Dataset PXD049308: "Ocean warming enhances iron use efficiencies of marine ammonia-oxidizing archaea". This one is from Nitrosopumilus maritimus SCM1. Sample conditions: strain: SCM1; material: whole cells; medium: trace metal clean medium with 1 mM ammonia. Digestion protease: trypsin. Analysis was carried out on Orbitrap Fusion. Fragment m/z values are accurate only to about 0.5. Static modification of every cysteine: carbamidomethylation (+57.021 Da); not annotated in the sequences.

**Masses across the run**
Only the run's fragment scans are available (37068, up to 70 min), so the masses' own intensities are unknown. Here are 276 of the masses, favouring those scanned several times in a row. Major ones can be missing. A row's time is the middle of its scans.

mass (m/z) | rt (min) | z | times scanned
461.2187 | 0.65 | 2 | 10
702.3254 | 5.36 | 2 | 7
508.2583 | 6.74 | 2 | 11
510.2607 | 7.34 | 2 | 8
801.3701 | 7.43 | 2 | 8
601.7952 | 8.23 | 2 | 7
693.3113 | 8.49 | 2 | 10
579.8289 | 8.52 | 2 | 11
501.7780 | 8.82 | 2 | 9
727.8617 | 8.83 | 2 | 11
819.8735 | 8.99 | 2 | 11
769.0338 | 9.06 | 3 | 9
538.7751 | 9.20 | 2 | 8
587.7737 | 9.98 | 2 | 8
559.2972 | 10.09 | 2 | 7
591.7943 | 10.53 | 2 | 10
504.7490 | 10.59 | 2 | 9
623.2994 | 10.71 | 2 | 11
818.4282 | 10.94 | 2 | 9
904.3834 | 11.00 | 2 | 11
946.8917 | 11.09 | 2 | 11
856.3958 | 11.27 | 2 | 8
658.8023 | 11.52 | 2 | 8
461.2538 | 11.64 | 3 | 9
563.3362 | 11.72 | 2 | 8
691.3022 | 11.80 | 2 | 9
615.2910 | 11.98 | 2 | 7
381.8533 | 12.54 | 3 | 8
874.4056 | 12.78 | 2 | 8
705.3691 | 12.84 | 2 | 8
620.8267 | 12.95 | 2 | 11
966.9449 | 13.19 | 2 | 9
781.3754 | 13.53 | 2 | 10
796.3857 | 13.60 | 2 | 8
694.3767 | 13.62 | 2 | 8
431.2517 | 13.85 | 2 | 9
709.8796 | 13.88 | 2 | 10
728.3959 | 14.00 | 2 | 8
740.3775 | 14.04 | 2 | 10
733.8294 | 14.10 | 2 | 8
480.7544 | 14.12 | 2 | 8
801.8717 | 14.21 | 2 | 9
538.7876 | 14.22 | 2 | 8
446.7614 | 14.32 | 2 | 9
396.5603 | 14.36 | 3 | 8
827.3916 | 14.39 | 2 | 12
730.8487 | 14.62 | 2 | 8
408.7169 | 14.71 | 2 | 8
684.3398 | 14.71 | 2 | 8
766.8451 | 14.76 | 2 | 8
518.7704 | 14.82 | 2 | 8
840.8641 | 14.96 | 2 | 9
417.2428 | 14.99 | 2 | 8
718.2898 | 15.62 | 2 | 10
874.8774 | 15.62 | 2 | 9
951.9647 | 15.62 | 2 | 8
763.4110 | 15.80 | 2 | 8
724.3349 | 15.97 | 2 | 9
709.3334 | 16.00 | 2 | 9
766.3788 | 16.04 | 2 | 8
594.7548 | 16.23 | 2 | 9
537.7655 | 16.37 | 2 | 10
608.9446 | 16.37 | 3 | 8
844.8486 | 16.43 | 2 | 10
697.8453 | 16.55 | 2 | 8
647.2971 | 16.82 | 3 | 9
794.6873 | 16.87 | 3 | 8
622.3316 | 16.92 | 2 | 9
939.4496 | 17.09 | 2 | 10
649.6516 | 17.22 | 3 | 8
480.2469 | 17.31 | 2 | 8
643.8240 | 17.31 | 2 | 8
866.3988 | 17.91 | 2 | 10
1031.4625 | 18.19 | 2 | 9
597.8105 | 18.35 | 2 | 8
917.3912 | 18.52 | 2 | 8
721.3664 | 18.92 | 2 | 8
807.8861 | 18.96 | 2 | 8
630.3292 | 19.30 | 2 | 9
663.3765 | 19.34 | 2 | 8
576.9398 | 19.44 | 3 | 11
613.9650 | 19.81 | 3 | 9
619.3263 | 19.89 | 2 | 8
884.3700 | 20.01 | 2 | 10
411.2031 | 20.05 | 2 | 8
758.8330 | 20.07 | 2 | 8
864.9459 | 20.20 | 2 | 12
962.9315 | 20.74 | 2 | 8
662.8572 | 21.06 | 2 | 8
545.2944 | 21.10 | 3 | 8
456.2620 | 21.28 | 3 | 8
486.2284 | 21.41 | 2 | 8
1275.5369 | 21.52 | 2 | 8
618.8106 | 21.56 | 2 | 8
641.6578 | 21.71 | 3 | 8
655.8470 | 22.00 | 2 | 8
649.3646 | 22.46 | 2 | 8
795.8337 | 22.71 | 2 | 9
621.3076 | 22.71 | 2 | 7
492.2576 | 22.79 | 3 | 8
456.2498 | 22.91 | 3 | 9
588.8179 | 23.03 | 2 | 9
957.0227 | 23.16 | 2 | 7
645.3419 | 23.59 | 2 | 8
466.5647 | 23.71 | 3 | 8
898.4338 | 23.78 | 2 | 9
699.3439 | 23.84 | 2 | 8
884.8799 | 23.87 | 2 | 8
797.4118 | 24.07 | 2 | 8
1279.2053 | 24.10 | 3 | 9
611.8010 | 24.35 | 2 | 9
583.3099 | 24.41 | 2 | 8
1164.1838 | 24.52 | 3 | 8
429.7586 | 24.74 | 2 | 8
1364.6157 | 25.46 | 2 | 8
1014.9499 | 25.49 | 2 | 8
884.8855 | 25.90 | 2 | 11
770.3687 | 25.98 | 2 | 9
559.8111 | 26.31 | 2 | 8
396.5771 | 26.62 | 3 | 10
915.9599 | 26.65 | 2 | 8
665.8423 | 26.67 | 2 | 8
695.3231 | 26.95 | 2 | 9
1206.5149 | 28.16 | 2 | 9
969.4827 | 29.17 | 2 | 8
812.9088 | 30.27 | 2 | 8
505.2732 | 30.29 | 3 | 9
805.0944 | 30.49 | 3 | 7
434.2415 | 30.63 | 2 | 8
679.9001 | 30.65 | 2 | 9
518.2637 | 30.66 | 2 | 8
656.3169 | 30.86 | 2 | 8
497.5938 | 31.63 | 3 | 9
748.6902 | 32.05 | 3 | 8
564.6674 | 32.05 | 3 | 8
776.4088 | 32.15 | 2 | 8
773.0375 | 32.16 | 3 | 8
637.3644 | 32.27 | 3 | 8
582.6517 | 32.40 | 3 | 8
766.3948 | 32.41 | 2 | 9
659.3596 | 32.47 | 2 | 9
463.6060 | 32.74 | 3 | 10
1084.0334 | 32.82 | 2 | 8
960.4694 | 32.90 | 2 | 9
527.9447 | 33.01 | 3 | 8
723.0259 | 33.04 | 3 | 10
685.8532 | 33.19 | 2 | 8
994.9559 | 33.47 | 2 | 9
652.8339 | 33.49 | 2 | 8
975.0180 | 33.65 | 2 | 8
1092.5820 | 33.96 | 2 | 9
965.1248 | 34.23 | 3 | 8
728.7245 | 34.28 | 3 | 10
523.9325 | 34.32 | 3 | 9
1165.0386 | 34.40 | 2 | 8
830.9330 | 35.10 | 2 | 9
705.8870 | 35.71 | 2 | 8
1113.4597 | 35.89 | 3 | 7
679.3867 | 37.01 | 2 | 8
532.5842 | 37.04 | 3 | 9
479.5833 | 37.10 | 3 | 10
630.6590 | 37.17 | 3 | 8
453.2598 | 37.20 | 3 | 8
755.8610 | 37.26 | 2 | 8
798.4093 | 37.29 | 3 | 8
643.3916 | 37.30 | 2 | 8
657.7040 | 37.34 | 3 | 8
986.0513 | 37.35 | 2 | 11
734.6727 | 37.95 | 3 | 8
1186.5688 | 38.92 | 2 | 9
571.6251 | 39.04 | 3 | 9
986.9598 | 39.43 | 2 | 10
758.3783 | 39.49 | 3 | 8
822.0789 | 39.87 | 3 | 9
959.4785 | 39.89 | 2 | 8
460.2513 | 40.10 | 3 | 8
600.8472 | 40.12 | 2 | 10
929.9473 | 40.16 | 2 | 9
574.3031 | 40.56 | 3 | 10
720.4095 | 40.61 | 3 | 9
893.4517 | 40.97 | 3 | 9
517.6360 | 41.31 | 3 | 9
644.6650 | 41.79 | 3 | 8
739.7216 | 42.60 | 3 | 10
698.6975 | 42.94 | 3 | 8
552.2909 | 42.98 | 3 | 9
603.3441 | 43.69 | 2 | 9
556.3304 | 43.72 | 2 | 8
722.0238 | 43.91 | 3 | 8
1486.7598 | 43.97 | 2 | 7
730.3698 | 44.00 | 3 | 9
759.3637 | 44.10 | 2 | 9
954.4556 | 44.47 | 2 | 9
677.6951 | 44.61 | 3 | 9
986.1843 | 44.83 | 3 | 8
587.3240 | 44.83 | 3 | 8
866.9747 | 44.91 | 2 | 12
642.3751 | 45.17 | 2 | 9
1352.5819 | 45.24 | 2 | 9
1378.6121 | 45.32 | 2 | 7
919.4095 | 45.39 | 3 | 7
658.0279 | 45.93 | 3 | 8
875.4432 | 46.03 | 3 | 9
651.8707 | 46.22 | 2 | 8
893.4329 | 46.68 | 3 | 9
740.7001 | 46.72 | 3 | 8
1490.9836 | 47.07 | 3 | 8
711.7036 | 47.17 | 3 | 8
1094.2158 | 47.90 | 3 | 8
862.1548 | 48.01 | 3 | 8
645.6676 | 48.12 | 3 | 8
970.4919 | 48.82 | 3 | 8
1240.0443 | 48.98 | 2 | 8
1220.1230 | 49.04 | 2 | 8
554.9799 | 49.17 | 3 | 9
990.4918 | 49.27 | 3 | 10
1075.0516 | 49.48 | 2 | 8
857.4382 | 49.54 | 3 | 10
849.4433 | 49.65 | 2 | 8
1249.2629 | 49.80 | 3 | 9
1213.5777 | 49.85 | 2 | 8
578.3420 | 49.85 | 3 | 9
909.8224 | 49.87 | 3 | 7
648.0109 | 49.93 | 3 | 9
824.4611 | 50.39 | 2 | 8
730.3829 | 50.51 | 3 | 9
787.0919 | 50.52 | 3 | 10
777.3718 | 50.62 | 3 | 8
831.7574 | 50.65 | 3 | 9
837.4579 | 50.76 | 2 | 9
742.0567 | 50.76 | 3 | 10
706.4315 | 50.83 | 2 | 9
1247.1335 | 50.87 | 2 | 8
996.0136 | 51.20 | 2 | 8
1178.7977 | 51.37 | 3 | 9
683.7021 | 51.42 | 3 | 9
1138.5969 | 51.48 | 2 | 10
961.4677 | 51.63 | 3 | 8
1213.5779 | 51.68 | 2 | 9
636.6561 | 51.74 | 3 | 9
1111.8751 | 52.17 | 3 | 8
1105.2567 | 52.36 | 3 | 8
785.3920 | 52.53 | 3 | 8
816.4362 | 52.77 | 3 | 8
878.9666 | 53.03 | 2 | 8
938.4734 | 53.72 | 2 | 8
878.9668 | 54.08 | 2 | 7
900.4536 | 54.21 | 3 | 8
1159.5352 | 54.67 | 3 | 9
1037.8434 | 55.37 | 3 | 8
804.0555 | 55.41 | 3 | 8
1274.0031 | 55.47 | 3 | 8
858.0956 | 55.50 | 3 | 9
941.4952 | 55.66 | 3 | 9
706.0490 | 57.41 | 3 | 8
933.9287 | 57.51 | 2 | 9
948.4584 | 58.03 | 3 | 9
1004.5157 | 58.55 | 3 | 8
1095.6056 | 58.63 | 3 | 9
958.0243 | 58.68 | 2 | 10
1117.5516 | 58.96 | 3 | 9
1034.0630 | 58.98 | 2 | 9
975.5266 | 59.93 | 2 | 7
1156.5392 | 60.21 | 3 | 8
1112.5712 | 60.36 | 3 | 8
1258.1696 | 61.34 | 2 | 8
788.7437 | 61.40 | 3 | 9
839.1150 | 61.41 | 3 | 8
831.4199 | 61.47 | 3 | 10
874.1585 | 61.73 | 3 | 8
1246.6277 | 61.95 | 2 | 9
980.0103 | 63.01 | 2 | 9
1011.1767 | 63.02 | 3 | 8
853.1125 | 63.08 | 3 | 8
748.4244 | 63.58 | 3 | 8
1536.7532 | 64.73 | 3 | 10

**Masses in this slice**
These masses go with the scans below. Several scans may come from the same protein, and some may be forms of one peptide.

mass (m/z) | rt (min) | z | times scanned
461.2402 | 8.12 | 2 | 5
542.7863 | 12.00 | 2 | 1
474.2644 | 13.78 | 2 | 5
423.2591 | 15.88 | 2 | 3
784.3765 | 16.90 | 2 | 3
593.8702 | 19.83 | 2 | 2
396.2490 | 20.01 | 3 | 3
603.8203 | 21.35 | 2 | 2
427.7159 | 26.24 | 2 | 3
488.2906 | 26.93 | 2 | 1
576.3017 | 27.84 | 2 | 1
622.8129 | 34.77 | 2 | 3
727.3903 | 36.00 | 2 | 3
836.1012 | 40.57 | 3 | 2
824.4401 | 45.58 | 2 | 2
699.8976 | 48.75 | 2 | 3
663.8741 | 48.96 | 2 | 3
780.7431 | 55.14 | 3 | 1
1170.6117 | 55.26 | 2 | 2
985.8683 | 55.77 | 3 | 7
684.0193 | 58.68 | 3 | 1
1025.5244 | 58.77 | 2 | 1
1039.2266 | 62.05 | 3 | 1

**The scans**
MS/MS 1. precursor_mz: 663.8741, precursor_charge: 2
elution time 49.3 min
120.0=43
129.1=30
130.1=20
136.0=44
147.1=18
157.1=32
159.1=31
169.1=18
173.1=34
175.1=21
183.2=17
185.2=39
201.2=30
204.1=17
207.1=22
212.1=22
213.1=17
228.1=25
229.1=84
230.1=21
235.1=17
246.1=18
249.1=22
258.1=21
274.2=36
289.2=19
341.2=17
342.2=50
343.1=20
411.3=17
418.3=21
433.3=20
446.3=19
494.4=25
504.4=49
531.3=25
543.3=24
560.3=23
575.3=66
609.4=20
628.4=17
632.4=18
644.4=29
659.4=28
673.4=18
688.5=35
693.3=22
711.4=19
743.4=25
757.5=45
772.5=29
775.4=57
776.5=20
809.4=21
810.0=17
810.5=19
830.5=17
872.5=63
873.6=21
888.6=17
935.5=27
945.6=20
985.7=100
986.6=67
What each peak is: 175.1 y1 +R, 289.2 y2 +N, 418.3 y3 +E, 531.3 y4 +I, 644.4 y5 +L, 757.5 y6 +L, 872.5 y7 +D, 985.7 y8 +L, 229.1 b2 +NN, 342.2 b3 +I, 157.1 y1-H2O, 212.1 b2-NH3, 201.2 a2, 873.6 y7 iso1, 986.6 y8 iso1
Putative IDs:
* NNILDLLIENR (99%)
Protein: Metal dependent phosphohydrolase (Nmar_0735, A9A4E2)

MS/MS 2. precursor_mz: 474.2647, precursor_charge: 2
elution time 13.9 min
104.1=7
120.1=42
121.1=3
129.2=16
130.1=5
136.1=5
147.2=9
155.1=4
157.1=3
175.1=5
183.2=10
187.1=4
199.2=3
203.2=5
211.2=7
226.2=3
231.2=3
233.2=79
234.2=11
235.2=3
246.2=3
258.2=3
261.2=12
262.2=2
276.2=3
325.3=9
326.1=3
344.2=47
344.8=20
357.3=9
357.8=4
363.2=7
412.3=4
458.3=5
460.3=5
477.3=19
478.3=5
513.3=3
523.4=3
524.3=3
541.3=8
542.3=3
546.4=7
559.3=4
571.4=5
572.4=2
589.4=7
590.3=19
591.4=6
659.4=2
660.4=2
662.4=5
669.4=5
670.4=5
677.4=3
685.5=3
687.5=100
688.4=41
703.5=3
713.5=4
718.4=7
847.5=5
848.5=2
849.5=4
What each peak is: 147.2 y1 +K, 276.2 y2 +E, 363.2 y3 +S, 477.3 y4 +N, 590.3 y5 +L, 687.5 y6 +P, 344.2 y6++, 261.2 b2 +FI, 129.2 y1-H2O, 258.2 y2-H2O, 460.3 y4-NH3, 669.4 y6-H2O, 233.2 a2, 478.3 y4 iso1, 591.4 y5 iso1, 688.4 y6 iso1
Putative IDs:
* FIPLNSEK (99%)
Protein: phenylalanine--tRNA ligase (Nmar_1488, A9A4T0)

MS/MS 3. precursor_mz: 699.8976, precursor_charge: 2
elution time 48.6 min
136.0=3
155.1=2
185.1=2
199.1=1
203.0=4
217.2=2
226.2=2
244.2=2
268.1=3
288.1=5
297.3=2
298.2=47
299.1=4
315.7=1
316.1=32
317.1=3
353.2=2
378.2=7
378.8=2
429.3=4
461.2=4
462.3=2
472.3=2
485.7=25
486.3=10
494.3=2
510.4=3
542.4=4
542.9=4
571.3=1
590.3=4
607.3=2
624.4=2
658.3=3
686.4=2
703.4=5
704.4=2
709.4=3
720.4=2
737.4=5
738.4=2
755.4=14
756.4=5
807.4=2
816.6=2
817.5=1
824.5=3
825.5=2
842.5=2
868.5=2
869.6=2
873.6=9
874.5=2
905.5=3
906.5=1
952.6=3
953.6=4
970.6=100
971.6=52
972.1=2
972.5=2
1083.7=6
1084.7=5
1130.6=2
What each peak is: 461.2 y4, 590.3 y5 +E, 703.4 y6 +L, 873.6 y8 +GL, 970.6 y9 +P, 485.7 y9++, 1083.7 y10 +L, 542.4 y10++, 203.0 b2 +DS, 316.1 b3 +I, 429.3 b4 +L, 952.6 y9-H2O, 953.6 y9-NH3, 185.1 b2-H2O, 298.2 b3-H2O, 288.1 a3, 704.4 y6 iso1, 874.5 y8 iso1, 971.6 y9 iso1, 1084.7 y10 iso1
Putative IDs:
* DSILPGLLENLSK (99%)
Protein: phenylalanine--tRNA ligase (Nmar_1488, A9A4T0)

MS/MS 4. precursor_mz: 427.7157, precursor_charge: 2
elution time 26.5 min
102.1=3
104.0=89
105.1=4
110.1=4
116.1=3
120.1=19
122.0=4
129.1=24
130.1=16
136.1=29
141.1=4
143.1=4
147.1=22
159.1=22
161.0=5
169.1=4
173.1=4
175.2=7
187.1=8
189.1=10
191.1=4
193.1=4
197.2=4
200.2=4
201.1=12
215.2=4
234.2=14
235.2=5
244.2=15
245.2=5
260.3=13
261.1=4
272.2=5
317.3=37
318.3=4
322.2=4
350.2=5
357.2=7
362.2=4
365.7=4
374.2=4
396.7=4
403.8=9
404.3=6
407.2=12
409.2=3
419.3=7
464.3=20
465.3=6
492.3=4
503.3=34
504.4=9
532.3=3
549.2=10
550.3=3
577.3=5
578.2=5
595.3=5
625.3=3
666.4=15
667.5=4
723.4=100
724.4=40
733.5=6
What each peak is: 147.1 y1 +K, 260.3 y2 +L, 317.3 y3 +G, 503.3 y4 +W, 666.4 y5 +Y, 723.4 y6 +G, 189.1 b2 +MG, 595.3 b5 +YWG, 129.1 y1-H2O, 577.3 b5-H2O, 161.0 a2, 136.1 immonium Y, 159.1 immonium W, 504.4 y4 iso1, 667.5 y5 iso1, 724.4 y6 iso1
Putative IDs:
* MGYWGLK (99%)
Protein: Metal dependent phosphohydrolase (Nmar_0735, A9A4E2)

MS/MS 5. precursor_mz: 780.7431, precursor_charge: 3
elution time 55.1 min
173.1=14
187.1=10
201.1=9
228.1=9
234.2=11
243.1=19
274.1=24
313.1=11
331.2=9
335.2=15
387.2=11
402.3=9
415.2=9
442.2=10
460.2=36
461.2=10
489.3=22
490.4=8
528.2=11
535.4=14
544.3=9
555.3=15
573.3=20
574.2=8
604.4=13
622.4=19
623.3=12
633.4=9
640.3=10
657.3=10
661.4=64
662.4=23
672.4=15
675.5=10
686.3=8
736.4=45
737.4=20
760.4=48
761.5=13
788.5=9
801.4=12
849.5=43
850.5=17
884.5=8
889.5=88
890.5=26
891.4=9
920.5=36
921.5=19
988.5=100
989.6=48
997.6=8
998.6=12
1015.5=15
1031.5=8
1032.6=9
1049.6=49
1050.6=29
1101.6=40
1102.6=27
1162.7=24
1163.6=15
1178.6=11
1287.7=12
What each peak is: 234.2 y2 +SK, 335.2 y3 +T, 535.4 y5 +SL, 622.4 y6 +S, 736.4 y7 +N, 849.5 y8 +L, 920.5 y9 +A, 1049.6 y10 +E, 1162.7 y11 +L, 201.1 b2 +SL, 544.3 b5 +NQT, 675.5 b6 +M, 788.5 b7 +I, 1015.5 b10 +GLG, 1178.6 b11 +Y, 604.4 y6-H2O, 1031.5 y10-H2O, 1032.6 y10-NH3, 657.3 b6-H2O, 997.6 b10-H2O, 998.6 b10-NH3, 173.1 a2, 760.4 a7, 737.4 y7 iso1, 850.5 y8 iso1, 921.5 y9 iso1, 1050.6 y10 iso1, 1163.6 y11 iso1
Putative IDs:
* SLNQTMIGLGYLEALNSSLTSK (99%)
Protein: phenylalanine--tRNA ligase (Nmar_1488, A9A4T0)

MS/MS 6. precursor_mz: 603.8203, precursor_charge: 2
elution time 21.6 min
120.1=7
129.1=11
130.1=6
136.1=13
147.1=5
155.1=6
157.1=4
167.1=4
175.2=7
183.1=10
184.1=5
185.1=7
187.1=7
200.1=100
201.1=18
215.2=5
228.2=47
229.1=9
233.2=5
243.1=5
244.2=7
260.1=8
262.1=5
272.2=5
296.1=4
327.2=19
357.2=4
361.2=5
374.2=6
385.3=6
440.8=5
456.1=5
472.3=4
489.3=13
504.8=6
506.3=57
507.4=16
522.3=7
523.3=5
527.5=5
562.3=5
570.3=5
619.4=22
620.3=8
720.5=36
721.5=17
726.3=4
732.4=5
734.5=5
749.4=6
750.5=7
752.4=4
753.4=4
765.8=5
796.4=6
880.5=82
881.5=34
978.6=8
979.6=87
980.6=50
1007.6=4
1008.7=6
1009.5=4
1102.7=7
What each peak is: 175.2 y1 +R, 506.3 y4 +PAY, 619.4 y5 +I, 720.5 y6 +T, 880.5 y7 +C, 440.8 y7++, 979.6 y8 +V, 228.2 b2 +NI, 327.2 b3 +V, 157.1 y1-H2O, 489.3 y4-NH3, 570.3 b5-H2O, 200.1 a2, 136.1 immonium Y, 507.4 y4 iso1, 620.3 y5 iso1, 721.5 y6 iso1, 881.5 y7 iso1, 980.6 y8 iso1
Putative IDs:
* NIVCTIPAYR (99%)
Protein: phenylalanine--tRNA ligase (Nmar_1488, A9A4T0)

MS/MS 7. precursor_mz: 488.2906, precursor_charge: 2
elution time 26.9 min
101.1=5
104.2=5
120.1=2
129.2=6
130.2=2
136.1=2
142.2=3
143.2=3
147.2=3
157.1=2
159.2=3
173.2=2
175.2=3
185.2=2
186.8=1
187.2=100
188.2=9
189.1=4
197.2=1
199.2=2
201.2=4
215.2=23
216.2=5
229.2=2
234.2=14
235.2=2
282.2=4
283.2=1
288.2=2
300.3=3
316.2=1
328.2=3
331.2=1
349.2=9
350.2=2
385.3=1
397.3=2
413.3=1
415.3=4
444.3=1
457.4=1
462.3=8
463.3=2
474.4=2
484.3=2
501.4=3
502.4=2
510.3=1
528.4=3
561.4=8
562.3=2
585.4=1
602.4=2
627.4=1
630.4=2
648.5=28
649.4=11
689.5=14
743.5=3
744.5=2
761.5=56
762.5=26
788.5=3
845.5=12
What each peak is: 147.2 y1 +K, 234.2 y2 +S, 349.2 y3 +D, 462.3 y4 +L, 561.4 y5 +V, 648.5 y6 +S, 761.5 y7 +I, 215.2 b2 +TI, 328.2 b3 +I, 415.3 b4 +S, 129.2 y1-H2O, 743.5 y7-H2O, 397.3 b4-H2O, 187.2 a2, 300.3 a3, 350.2 y3 iso1, 463.3 y4 iso1, 562.3 y5 iso1, 649.4 y6 iso1, 762.5 y7 iso1
Putative IDs:
* TIISVLDSK (99%)
Protein: phenylalanine--tRNA ligase (Nmar_1488, A9A4T0)

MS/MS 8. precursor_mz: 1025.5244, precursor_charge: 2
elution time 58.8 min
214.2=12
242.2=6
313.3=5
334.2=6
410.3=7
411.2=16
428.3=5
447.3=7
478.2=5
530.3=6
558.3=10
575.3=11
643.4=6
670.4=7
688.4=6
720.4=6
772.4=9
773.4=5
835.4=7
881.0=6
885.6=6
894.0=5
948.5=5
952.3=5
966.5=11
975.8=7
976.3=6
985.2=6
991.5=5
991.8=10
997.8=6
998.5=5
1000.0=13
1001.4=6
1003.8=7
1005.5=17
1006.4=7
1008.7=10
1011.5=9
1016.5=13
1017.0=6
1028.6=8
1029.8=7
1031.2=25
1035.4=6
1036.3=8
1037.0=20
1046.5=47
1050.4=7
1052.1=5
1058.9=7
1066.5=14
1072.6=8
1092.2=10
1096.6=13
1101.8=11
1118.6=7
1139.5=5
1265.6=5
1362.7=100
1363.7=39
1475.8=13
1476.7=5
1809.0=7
What each peak is: 478.2 y4, 720.4 y6 +IE, 835.4 y7 +D, 948.5 y8 +L, 1005.5 y9 +G, 1118.6 y10 +L, 1265.6 y11 +F, 1362.7 y12 +P, 1475.8 y13 +L, 1809.0 y16 +ADF, 242.2 b2 +QI, 313.3 b3 +A, 428.3 b4 +D, 575.3 b5 +F, 688.4 b6 +L, 410.3 b4-H2O, 411.2 b4-NH3, 558.3 b5-NH3, 670.4 b6-H2O, 1028.6 b9-NH3, 214.2 a2, 1016.5 p-H2O++, 1006.4 y9 iso1, 1363.7 y12 iso1, 1476.7 y13 iso1
Putative IDs:
* QIADFLPFLGLDIESEDK (99%)
Protein: phenylalanine--tRNA ligase (Nmar_1488, A9A4T0)

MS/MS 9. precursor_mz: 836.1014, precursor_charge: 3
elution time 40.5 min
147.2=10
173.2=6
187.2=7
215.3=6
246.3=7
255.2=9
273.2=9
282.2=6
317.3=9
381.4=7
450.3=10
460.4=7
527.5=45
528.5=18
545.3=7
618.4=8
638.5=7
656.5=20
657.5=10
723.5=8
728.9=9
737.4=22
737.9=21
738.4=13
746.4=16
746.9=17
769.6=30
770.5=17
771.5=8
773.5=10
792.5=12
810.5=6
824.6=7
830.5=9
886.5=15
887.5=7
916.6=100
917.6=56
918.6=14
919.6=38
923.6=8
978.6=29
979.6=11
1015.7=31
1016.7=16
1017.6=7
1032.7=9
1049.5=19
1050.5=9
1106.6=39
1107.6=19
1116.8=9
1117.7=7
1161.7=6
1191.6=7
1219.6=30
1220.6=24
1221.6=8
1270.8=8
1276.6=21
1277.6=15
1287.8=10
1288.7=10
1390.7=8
What each peak is: 147.2 y1 +K, 246.3 y2 +V, 317.3 y3 +A, 527.5 y5 +PI, 656.5 y6 +E, 769.6 y7 +L, 916.6 y8 +F, 1015.7 y9 +V, 1116.8 y10 +T, 1287.8 y12 +GN, 886.5 b7, 1049.5 b8 +Y, 1106.6 b9 +G, 1219.6 b10 +L, 1276.6 b11 +G, 1390.7 b12 +N, 746.4 b13++ +T, 638.5 y6-H2O, 1270.8 y12-NH3, 923.6 y17-H2O++, 737.4 b13-H2O++, 1191.6 a10, 830.5 p-H2O+++, 657.5 y6 iso1, 770.5 y7 iso1, 887.5 b7 iso1, 917.6 y8 iso1, 1016.7 y9 iso1, 1050.5 b8 iso1, 1107.6 b9 iso1, 1117.7 y10 iso1, 1220.6 b10 iso1, 1277.6 b11 iso1, 1288.7 y12 iso1
Putative IDs:
* EEIRDENYGLGNTVFLEPIAVK (99%)
Protein: Metal dependent phosphohydrolase (Nmar_0735, A9A4E2)

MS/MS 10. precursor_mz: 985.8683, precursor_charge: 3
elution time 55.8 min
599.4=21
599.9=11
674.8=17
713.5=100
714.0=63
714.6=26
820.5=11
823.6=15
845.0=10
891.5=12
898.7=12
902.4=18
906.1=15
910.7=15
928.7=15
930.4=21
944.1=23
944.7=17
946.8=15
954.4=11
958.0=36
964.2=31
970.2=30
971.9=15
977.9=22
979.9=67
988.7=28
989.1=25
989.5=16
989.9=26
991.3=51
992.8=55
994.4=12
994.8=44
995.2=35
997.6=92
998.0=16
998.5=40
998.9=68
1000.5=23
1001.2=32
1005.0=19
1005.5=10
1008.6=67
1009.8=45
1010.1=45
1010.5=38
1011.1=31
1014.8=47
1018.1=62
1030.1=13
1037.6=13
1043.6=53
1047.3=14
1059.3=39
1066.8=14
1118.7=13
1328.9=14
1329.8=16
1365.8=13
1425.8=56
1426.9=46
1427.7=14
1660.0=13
What each peak is: 820.5 y8, 891.5 y9 +A, 1005.5 y10 +N, 1118.7 y11 +I, 1328.9 y13 +PI, 1425.8 y14 +P, 713.5 y14++, 1660.0 y16 +SF, 930.4 y18++ +TV, 1365.8 b13-H2O, 910.7 b17-H2O++, 979.9 p-H2O+++, 1426.9 y14 iso1
Putative IDs:
* MPVIIDANQNTVSFPPIINAAVTTVTTK (90%)
Protein: phenylalanine--tRNA ligase (Nmar_1488, A9A4T0)

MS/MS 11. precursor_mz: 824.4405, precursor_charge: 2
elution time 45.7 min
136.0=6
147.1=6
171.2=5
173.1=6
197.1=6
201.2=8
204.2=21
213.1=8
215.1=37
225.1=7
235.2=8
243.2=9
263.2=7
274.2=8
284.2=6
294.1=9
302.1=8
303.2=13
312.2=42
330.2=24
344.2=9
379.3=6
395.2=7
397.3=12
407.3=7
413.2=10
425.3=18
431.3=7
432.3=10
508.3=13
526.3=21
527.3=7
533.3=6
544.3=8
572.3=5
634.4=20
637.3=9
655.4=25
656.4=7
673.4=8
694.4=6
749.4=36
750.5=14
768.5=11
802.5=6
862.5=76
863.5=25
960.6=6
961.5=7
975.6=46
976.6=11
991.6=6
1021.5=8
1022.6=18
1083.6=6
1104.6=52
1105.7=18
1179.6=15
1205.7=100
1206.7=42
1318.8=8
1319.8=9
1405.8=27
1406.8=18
What each peak is: 147.1 y1 +K, 204.2 y2 +G, 303.2 y3 +V, 432.3 y4 +E, 533.3 y5 +T, 634.4 y6 +T, 749.4 y7 +D, 862.5 y8 +L, 975.6 y9 +I, 1104.6 y10 +E, 1205.7 y11 +T, 1318.8 y12 +I, 1405.8 y13 +S, 243.2 b2 +EL, 330.2 b3 +S, 544.3 b5 +IT, 673.4 b6 +E, 694.4 y13-H2O++, 225.1 b2-H2O, 312.2 b3-H2O, 425.3 b4-H2O, 526.3 b5-H2O, 655.4 b6-H2O, 768.5 b7-H2O, 215.1 a2, 302.1 a3, 750.5 y7 iso1, 863.5 y8 iso1, 976.6 y9 iso1, 1105.7 y10 iso1, 1206.7 y11 iso1, 1406.8 y13 iso1
Putative IDs:
* ELSITEILDTTEVGK (99%)
Protein: phenylalanine--tRNA ligase (Nmar_1488, A9A4T0)

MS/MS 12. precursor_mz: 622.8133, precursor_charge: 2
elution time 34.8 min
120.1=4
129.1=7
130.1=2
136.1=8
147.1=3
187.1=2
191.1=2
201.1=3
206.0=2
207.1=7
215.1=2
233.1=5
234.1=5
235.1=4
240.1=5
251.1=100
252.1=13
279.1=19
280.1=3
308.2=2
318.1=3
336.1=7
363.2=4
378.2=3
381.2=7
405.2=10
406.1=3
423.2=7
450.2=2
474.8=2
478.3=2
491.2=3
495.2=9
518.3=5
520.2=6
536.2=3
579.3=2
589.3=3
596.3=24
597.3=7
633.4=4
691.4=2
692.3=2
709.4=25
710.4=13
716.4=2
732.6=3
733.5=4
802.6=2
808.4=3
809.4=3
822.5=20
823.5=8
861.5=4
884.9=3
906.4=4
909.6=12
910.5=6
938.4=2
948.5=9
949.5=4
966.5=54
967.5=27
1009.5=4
What each peak is: 147.1 y1 +K, 234.1 y2 +S, 381.2 y3 +F, 495.2 y4 +N, 596.3 y5 +T, 709.4 y6 +L, 822.5 y7 +L, 909.6 y8 +S, 966.5 y9 +G, 279.1 b2 +DY, 336.1 b3 +G, 423.2 b4 +S, 536.2 b5 +L, 129.1 y1-H2O, 363.2 y3-H2O, 478.3 y4-NH3, 579.3 y5-NH3, 691.4 y6-H2O, 692.3 y6-NH3, 948.5 y9-H2O, 318.1 b3-H2O, 405.2 b4-H2O, 518.3 b5-H2O, 251.1 a2, 308.2 a3, 120.1 immonium F, 136.1 immonium Y, 406.1 b4-H2O iso1, 597.3 y5 iso1, 710.4 y6 iso1, 823.5 y7 iso1, 910.5 y8 iso1, 967.5 y9 iso1
Putative IDs:
* DYGSLLTNFSK (99%)
Protein: phenylalanine--tRNA ligase (Nmar_1488, A9A4T0)

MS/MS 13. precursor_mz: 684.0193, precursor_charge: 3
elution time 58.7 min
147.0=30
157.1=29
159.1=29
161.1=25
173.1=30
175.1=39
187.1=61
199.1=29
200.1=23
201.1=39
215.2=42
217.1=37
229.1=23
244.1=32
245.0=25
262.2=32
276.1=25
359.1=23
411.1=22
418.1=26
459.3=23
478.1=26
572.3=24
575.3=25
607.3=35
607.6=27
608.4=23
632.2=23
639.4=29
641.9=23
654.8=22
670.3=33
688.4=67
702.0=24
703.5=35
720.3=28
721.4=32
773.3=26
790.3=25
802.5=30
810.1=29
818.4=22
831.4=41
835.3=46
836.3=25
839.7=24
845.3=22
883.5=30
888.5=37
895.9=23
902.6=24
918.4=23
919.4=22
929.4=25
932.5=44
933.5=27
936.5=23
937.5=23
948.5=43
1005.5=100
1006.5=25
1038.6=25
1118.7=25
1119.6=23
The same neutral mass as scan 8, in a different charge state and at about the same time. Shared peaks include scan 8's b5, b6, y4, y6, y7, y8, y9 and y10.
What each peak is: 147.0 y1 +K, 262.2 y2 +D, 478.1 y4 +SE, 607.3 y5 +E, 720.3 y6 +I, 835.3 y7 +D, 948.5 y8 +L, 1005.5 y9 +G, 1118.7 y10 +L, 575.3 b5, 688.4 b6 +L, 932.5 b8 +PF, 818.4 y7-NH3, 670.3 b6-H2O, 836.3 y7 iso1, 933.5 b8 iso1, 1006.5 y9 iso1
Putative IDs:
* QIADFLPFLGLDIESEDK (99%)
Protein: phenylalanine--tRNA ligase (Nmar_1488, A9A4T0)

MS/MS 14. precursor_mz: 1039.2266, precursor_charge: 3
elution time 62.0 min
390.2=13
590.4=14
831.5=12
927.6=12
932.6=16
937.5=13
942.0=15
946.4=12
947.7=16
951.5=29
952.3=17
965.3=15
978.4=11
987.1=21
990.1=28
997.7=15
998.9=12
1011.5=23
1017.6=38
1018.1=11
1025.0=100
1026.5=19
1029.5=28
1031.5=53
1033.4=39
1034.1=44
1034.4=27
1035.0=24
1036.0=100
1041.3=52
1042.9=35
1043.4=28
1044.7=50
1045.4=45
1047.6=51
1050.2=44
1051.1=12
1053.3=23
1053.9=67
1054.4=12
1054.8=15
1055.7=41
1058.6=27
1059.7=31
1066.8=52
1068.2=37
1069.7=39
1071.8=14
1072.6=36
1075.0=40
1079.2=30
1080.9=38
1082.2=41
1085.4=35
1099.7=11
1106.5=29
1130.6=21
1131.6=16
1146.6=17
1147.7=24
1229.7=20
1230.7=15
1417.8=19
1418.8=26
What each peak is: 390.2 y4, 590.4 y6 +TV, 831.5 y8 +QI, 946.4 y9 +D, 1059.7 y10 +I, 1106.5 y22++, 1017.6 b10, 1417.8 b14, 1085.4 b22++, 1130.6 y11 or b11, 1229.7 y12 or b12
Putative IDs:
* DLYAGTPVSLIVTSPNGSIVAIDQITVGADK picked at isotope +1 (90%)
Protein: PEFG-CTERM sorting domain-containing protein (Nmar_0345, A9A457)

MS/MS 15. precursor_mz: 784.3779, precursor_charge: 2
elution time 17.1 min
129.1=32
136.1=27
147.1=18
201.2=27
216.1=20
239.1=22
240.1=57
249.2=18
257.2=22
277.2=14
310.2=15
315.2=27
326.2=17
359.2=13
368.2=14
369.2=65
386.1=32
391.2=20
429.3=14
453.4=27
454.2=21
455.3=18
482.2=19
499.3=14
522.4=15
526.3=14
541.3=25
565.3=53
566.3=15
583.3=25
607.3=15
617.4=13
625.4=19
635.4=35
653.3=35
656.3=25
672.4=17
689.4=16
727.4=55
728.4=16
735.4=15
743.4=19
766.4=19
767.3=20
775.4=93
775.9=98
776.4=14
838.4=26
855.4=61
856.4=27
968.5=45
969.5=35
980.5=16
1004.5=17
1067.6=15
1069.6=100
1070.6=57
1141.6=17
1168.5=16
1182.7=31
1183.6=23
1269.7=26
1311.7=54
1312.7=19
What each peak is: 147.1 y1 +K, 310.2 y2 +Y, 541.3 y4 +CA, 656.3 y5 +D, 727.4 y6 +A, 855.4 y7 +Q, 968.5 y8 +I, 1069.6 y9 +T, 1182.7 y10 +I, 1311.7 y11 +E, 257.2 b2 +QQ, 386.1 b3 +E, 499.3 b4 +I, 129.1 y1-H2O, 838.4 y7-NH3, 239.1 b2-H2O, 240.1 b2-NH3, 368.2 b3-H2O, 369.2 b3-NH3, 482.2 b4-NH3, 583.3 b5-NH3, 775.4 p-H2O++, 136.1 immonium Y, 728.4 y6 iso1, 856.4 y7 iso1, 969.5 y8 iso1, 1070.6 y9 iso1, 1183.6 y10 iso1, 1312.7 y11 iso1
Putative IDs:
* QQEITIQADCAYK (99%)
Protein: Metal dependent phosphohydrolase (Nmar_0735, A9A4E2)

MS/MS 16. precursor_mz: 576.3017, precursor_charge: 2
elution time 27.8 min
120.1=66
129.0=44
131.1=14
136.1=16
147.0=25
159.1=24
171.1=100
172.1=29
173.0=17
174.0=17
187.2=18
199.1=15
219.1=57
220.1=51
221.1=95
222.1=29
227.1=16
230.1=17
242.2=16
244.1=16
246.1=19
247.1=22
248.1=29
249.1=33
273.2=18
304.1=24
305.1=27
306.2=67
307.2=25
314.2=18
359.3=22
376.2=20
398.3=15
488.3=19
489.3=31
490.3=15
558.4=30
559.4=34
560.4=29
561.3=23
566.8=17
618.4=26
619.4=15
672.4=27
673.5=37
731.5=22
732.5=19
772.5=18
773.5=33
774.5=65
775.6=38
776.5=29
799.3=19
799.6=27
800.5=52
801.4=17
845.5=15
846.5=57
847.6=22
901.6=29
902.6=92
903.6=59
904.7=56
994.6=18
What each peak is: 147.0 y1 +K, 248.1 y2 +T, 376.2 y3 +Q, 489.3 y4 +I, 618.4 y5 +E, 731.5 y6 +L, 846.5 y7 +D, 159.1 b2 +TG, 306.2 b3 +F, 129.0 y1-H2O, 230.1 y2-H2O, 359.3 y3-NH3, 131.1 a2, 120.1 immonium F, 847.6 y7 iso1
Putative IDs:
* TGFDLEIQTK (99%)
Protein: phenylalanine--tRNA ligase (Nmar_1488, A9A4T0)

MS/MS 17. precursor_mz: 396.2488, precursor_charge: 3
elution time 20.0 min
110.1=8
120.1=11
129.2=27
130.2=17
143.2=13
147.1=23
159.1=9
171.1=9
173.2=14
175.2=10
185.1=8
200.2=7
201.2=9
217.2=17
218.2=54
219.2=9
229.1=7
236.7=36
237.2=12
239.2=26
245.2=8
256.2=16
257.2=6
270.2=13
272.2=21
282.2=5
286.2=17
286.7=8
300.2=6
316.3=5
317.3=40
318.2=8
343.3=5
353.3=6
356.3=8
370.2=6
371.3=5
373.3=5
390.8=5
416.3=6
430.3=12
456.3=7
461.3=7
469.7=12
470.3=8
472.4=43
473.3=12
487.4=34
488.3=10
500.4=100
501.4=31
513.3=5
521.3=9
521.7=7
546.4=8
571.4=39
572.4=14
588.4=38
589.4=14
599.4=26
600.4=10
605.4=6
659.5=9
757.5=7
What each peak is: 147.1 y1 +K, 218.2 y2 +A, 317.3 y3 +V, 159.1 y3++, 430.3 y4 +I, 487.4 y5 +G, 588.4 y6 +T, 256.2 b2 +VR, 353.3 b3 +P, 500.4 b4 +F, 599.4 b5 +V, 757.5 b7 +TG, 200.2 y2-H2O, 201.2 y2-NH3, 239.2 b2-NH3, 370.2 b7-H2O++, 472.4 a4, 120.1 immonium F, 488.3 y5 iso1, 501.4 b4 iso1, 589.4 y6 iso1, 600.4 b5 iso1
Putative IDs:
* VRPFVTGIVAK (99%)
Protein: phenylalanine--tRNA ligase (Nmar_1488, A9A4T0)

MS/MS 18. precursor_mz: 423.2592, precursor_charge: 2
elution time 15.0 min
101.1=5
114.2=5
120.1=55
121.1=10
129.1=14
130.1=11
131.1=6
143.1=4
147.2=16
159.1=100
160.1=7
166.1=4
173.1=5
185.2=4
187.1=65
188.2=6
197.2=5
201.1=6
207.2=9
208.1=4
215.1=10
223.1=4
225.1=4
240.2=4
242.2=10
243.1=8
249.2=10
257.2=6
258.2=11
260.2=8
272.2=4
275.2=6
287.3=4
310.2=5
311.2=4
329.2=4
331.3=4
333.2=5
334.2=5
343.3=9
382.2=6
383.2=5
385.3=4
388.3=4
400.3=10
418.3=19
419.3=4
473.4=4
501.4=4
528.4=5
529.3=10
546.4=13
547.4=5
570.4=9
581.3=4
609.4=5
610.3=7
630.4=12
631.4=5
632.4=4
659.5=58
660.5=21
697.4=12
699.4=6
What each peak is: 147.2 y1 +K, 260.2 y2 +L, 331.3 y3 +A, 418.3 y4 +S, 546.4 y5 +Q, 659.5 y6 +L, 187.1 b2 +SV, 699.4 b7, 129.1 y1-H2O, 242.2 y2-H2O, 528.4 y5-H2O, 529.3 y5-NH3, 159.1 a2, 272.2 a3, 400.3 y4-H2O or a4, 419.3 y4 iso1, 547.4 y5 iso1, 660.5 y6 iso1
Putative IDs:
* SVLQSALK (99%)
Protein: phenylalanine--tRNA ligase (Nmar_1488, A9A4T0)

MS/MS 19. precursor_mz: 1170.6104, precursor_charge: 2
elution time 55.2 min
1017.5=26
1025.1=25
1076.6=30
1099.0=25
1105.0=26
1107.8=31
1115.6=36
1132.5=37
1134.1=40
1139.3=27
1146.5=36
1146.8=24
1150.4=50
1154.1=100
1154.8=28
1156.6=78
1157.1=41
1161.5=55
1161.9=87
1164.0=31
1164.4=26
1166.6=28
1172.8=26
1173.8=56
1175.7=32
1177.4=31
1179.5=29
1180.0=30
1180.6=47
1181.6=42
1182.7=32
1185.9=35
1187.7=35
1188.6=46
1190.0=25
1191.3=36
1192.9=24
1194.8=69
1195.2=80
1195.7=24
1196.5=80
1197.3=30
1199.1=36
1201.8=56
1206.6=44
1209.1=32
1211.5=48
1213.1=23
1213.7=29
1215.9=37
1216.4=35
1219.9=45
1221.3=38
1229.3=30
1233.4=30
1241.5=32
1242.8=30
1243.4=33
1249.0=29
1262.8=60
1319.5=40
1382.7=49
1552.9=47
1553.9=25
What each peak is: 1382.7 y13, 1552.9 y15 +GL, 1161.9 p-H2O++, 1553.9 y15 iso1
Putative IDs:
* SLNQTMIGLGYLEALNSSLTSK (60%)
Protein: phenylalanine--tRNA ligase (Nmar_1488, A9A4T0), if the peptide is right

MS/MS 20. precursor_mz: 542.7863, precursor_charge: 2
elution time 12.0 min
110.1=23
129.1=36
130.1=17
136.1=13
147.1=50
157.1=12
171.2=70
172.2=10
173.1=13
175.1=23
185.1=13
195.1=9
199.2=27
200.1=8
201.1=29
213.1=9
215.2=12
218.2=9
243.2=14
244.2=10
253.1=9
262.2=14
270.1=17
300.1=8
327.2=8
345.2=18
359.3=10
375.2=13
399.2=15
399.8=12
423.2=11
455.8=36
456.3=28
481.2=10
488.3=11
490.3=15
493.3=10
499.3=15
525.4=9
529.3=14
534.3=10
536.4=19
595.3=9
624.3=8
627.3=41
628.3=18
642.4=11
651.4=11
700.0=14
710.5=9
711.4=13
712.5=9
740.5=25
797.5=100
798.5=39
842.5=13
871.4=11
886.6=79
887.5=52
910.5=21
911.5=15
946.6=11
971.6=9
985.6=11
What each peak is: 262.2 y2 +DK, 375.2 y3 +L, 490.3 y4 +D, 627.3 y5 +H, 740.5 y6 +I, 797.5 y7 +G, 399.2 y7++, 910.5 y8 +I, 455.8 y8++, 499.3 y9++ +S, 175.1 b2 +SS, 345.2 b4 +IG, 595.3 b6 +IH, 710.5 b7 +D, 129.1 y1-H2O, 157.1 b2-H2O, 270.1 b3-H2O, 327.2 b4-H2O, 147.1 y1 or a2, 110.1 immonium H, 628.3 y5 iso1, 798.5 y7 iso1, 911.5 y8 iso1
Putative IDs:
* SSIGIHDLDK (99%)
Protein: phenylalanine--tRNA ligase (Nmar_1488, A9A4T0)

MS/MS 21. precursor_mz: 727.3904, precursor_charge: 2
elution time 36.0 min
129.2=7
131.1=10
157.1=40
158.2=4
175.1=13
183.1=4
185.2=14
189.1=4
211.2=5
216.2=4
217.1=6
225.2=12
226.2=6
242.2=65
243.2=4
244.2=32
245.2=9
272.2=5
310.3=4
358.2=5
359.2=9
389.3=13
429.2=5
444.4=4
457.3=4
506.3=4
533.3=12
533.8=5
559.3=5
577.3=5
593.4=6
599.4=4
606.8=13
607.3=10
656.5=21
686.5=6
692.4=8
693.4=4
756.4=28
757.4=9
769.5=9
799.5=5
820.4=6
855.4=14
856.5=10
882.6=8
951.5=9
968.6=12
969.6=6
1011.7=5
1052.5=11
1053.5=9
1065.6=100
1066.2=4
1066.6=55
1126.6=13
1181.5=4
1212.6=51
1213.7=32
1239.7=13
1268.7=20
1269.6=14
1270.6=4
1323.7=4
What each peak is: 175.1 y1 +R, 593.4 y5, 756.4 y6 +Y, 855.4 y7 +V, 968.6 y8 +L, 1065.6 y9 +P, 533.3 y9++, 1212.6 y10 +F, 606.8 y10++, 242.2 b2 +IQ, 389.3 b3 +F, 599.4 b5 +PL, 157.1 y1-H2O, 272.2 y2-H2O, 951.5 y8-NH3, 1323.7 y11-NH3, 225.2 b2-NH3, 757.4 y6 iso1, 969.6 y8 iso1, 1213.7 y10 iso1
Putative IDs:
* IQFPLVYTTTDR (99%)
Protein: phenylalanine--tRNA ligase (Nmar_1488, A9A4T0)

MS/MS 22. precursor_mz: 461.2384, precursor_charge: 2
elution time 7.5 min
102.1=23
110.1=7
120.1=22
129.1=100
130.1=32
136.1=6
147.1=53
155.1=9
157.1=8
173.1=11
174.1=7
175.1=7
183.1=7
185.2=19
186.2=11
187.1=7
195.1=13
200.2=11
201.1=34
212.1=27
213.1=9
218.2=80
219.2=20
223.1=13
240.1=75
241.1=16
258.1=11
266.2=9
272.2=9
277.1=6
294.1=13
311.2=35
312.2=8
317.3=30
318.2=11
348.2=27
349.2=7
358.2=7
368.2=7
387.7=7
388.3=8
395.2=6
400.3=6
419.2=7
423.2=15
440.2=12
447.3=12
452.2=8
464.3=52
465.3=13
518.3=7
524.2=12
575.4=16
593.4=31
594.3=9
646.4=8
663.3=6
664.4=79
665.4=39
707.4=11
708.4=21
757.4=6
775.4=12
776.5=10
What each peak is: 147.1 y1 +K, 218.2 y2 +A, 317.3 y3 +V, 464.3 y4 +F, 593.4 y5 +E, 664.4 y6 +A, 258.1 b2 +EQ, 775.4 b7, 129.1 y1-H2O, 200.2 y2-H2O, 201.1 y2-NH3, 447.3 y4-NH3, 575.4 y5-H2O, 646.4 y6-H2O, 240.1 b2-H2O, 311.2 b3-H2O, 440.2 b4-H2O, 757.4 b7-H2O, 102.1 a1, 452.2 p-H2O++, 120.1 immonium F, 465.3 y4 iso1, 594.3 y5 iso1, 665.4 y6 iso1
Putative IDs:
* EQAEFVAK (99%)
Protein: Metal dependent phosphohydrolase (Nmar_0735, A9A4E2)

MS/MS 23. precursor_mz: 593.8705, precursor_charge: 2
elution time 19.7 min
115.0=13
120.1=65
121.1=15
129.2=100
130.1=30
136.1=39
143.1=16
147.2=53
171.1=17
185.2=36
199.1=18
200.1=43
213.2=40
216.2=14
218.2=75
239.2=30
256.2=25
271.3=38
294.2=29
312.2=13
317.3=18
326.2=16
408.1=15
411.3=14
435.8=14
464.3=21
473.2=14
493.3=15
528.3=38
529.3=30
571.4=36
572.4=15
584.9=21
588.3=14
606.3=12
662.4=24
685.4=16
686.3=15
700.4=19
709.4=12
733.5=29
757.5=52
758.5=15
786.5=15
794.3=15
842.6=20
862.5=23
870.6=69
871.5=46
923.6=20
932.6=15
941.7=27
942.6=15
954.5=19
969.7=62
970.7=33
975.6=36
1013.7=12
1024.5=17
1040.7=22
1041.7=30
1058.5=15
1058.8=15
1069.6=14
Same neutral mass as scan 17, at another charge and at about the same time. Shared peaks include that scan's b2, b7, y1, y2, y3 and y6.
What each peak is: 147.2 y1 +K, 218.2 y2 +A, 317.3 y3 +V, 588.3 y6 +TGI, 256.2 b2 +VR, 700.4 b6, 757.5 b7 +G, 870.6 b8 +I, 969.7 b9 +V, 1040.7 b10 +A, 129.2 y1-H2O, 200.1 y2-H2O, 239.2 b2-NH3, 842.6 a8, 941.7 a9, 584.9 p-H2O++, 120.1 immonium F, 758.5 b7 iso1, 871.5 b8 iso1, 970.7 b9 iso1
Putative IDs:
* VRPFVTGIVAK (99%)
Protein: phenylalanine--tRNA ligase (Nmar_1488, A9A4T0)

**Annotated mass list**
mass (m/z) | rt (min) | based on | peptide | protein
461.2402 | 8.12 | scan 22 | EQAEFVAK | Metal dependent phosphohydrolase (A9A4E2)
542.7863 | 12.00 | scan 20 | SSIGIHDLDK | phenylalanine--tRNA ligase (A9A4T0)
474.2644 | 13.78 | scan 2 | FIPLNSEK | phenylalanine--tRNA ligase (A9A4T0)
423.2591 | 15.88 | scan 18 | SVLQSALK | phenylalanine--tRNA ligase (A9A4T0)
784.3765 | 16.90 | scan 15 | QQEITIQADCAYK | Metal dependent phosphohydrolase (A9A4E2)
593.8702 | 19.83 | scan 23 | VRPFVTGIVAK | phenylalanine--tRNA ligase (A9A4T0)
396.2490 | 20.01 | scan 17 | VRPFVTGIVAK | phenylalanine--tRNA ligase (A9A4T0)
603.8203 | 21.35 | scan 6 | NIVCTIPAYR | phenylalanine--tRNA ligase (A9A4T0)
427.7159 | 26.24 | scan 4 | MGYWGLK | Metal dependent phosphohydrolase (A9A4E2)
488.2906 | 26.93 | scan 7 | TIISVLDSK | phenylalanine--tRNA ligase (A9A4T0)
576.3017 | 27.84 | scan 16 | TGFDLEIQTK | phenylalanine--tRNA ligase (A9A4T0)
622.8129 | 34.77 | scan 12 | DYGSLLTNFSK | phenylalanine--tRNA ligase (A9A4T0)
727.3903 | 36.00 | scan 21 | IQFPLVYTTTDR | phenylalanine--tRNA ligase (A9A4T0)
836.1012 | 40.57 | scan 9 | EEIRDENYGLGNTVFLEPIAVK | Metal dependent phosphohydrolase (A9A4E2)
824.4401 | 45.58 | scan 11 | ELSITEILDTTEVGK | phenylalanine--tRNA ligase (A9A4T0)
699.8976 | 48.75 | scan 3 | DSILPGLLENLSK | phenylalanine--tRNA ligase (A9A4T0)
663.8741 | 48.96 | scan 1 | NNILDLLIENR | Metal dependent phosphohydrolase (A9A4E2)
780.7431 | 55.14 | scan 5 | SLNQTMIGLGYLEALNSSLTSK | phenylalanine--tRNA ligase (A9A4T0)
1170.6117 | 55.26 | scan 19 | SLNQTMIGLGYLEALNSSLTSK (uncertain) | phenylalanine--tRNA ligase (A9A4T0), if the peptide is right
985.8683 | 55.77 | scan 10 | MPVIIDANQNTVSFPPIINAAVTTVTTK | phenylalanine--tRNA ligase (A9A4T0)
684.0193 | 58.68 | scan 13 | QIADFLPFLGLDIESEDK | phenylalanine--tRNA ligase (A9A4T0)
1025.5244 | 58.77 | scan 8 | QIADFLPFLGLDIESEDK | phenylalanine--tRNA ligase (A9A4T0)
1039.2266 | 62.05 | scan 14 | DLYAGTPVSLIVTSPNGSIVAIDQITVGADK picked at isotope +1 | PEFG-CTERM sorting domain-containing protein (A9A457)

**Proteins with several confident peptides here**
- Scans 1, 4, 9, 15 and 22: 5 peptides of Metal dependent phosphohydrolase (Nmar_0735, A9A4E2). These scans cover residues 12-22, 261-273, 352-380 and 417-424 of its 437 residues.
- Scans 2, 3, 5, 6, 7, 8, 10, 11, 12, 13, 16, 17, 18, 20, 21 and 23: 14 peptides of phenylalanine--tRNA ligase (Nmar_1488, A9A4T0). These scans cover residues 22-39, 95-105, 135-156, 160-221, 312-321, 365-386, 399-407, 416-428 and 473-490 of its 547 residues. Scan 19 may belong here too.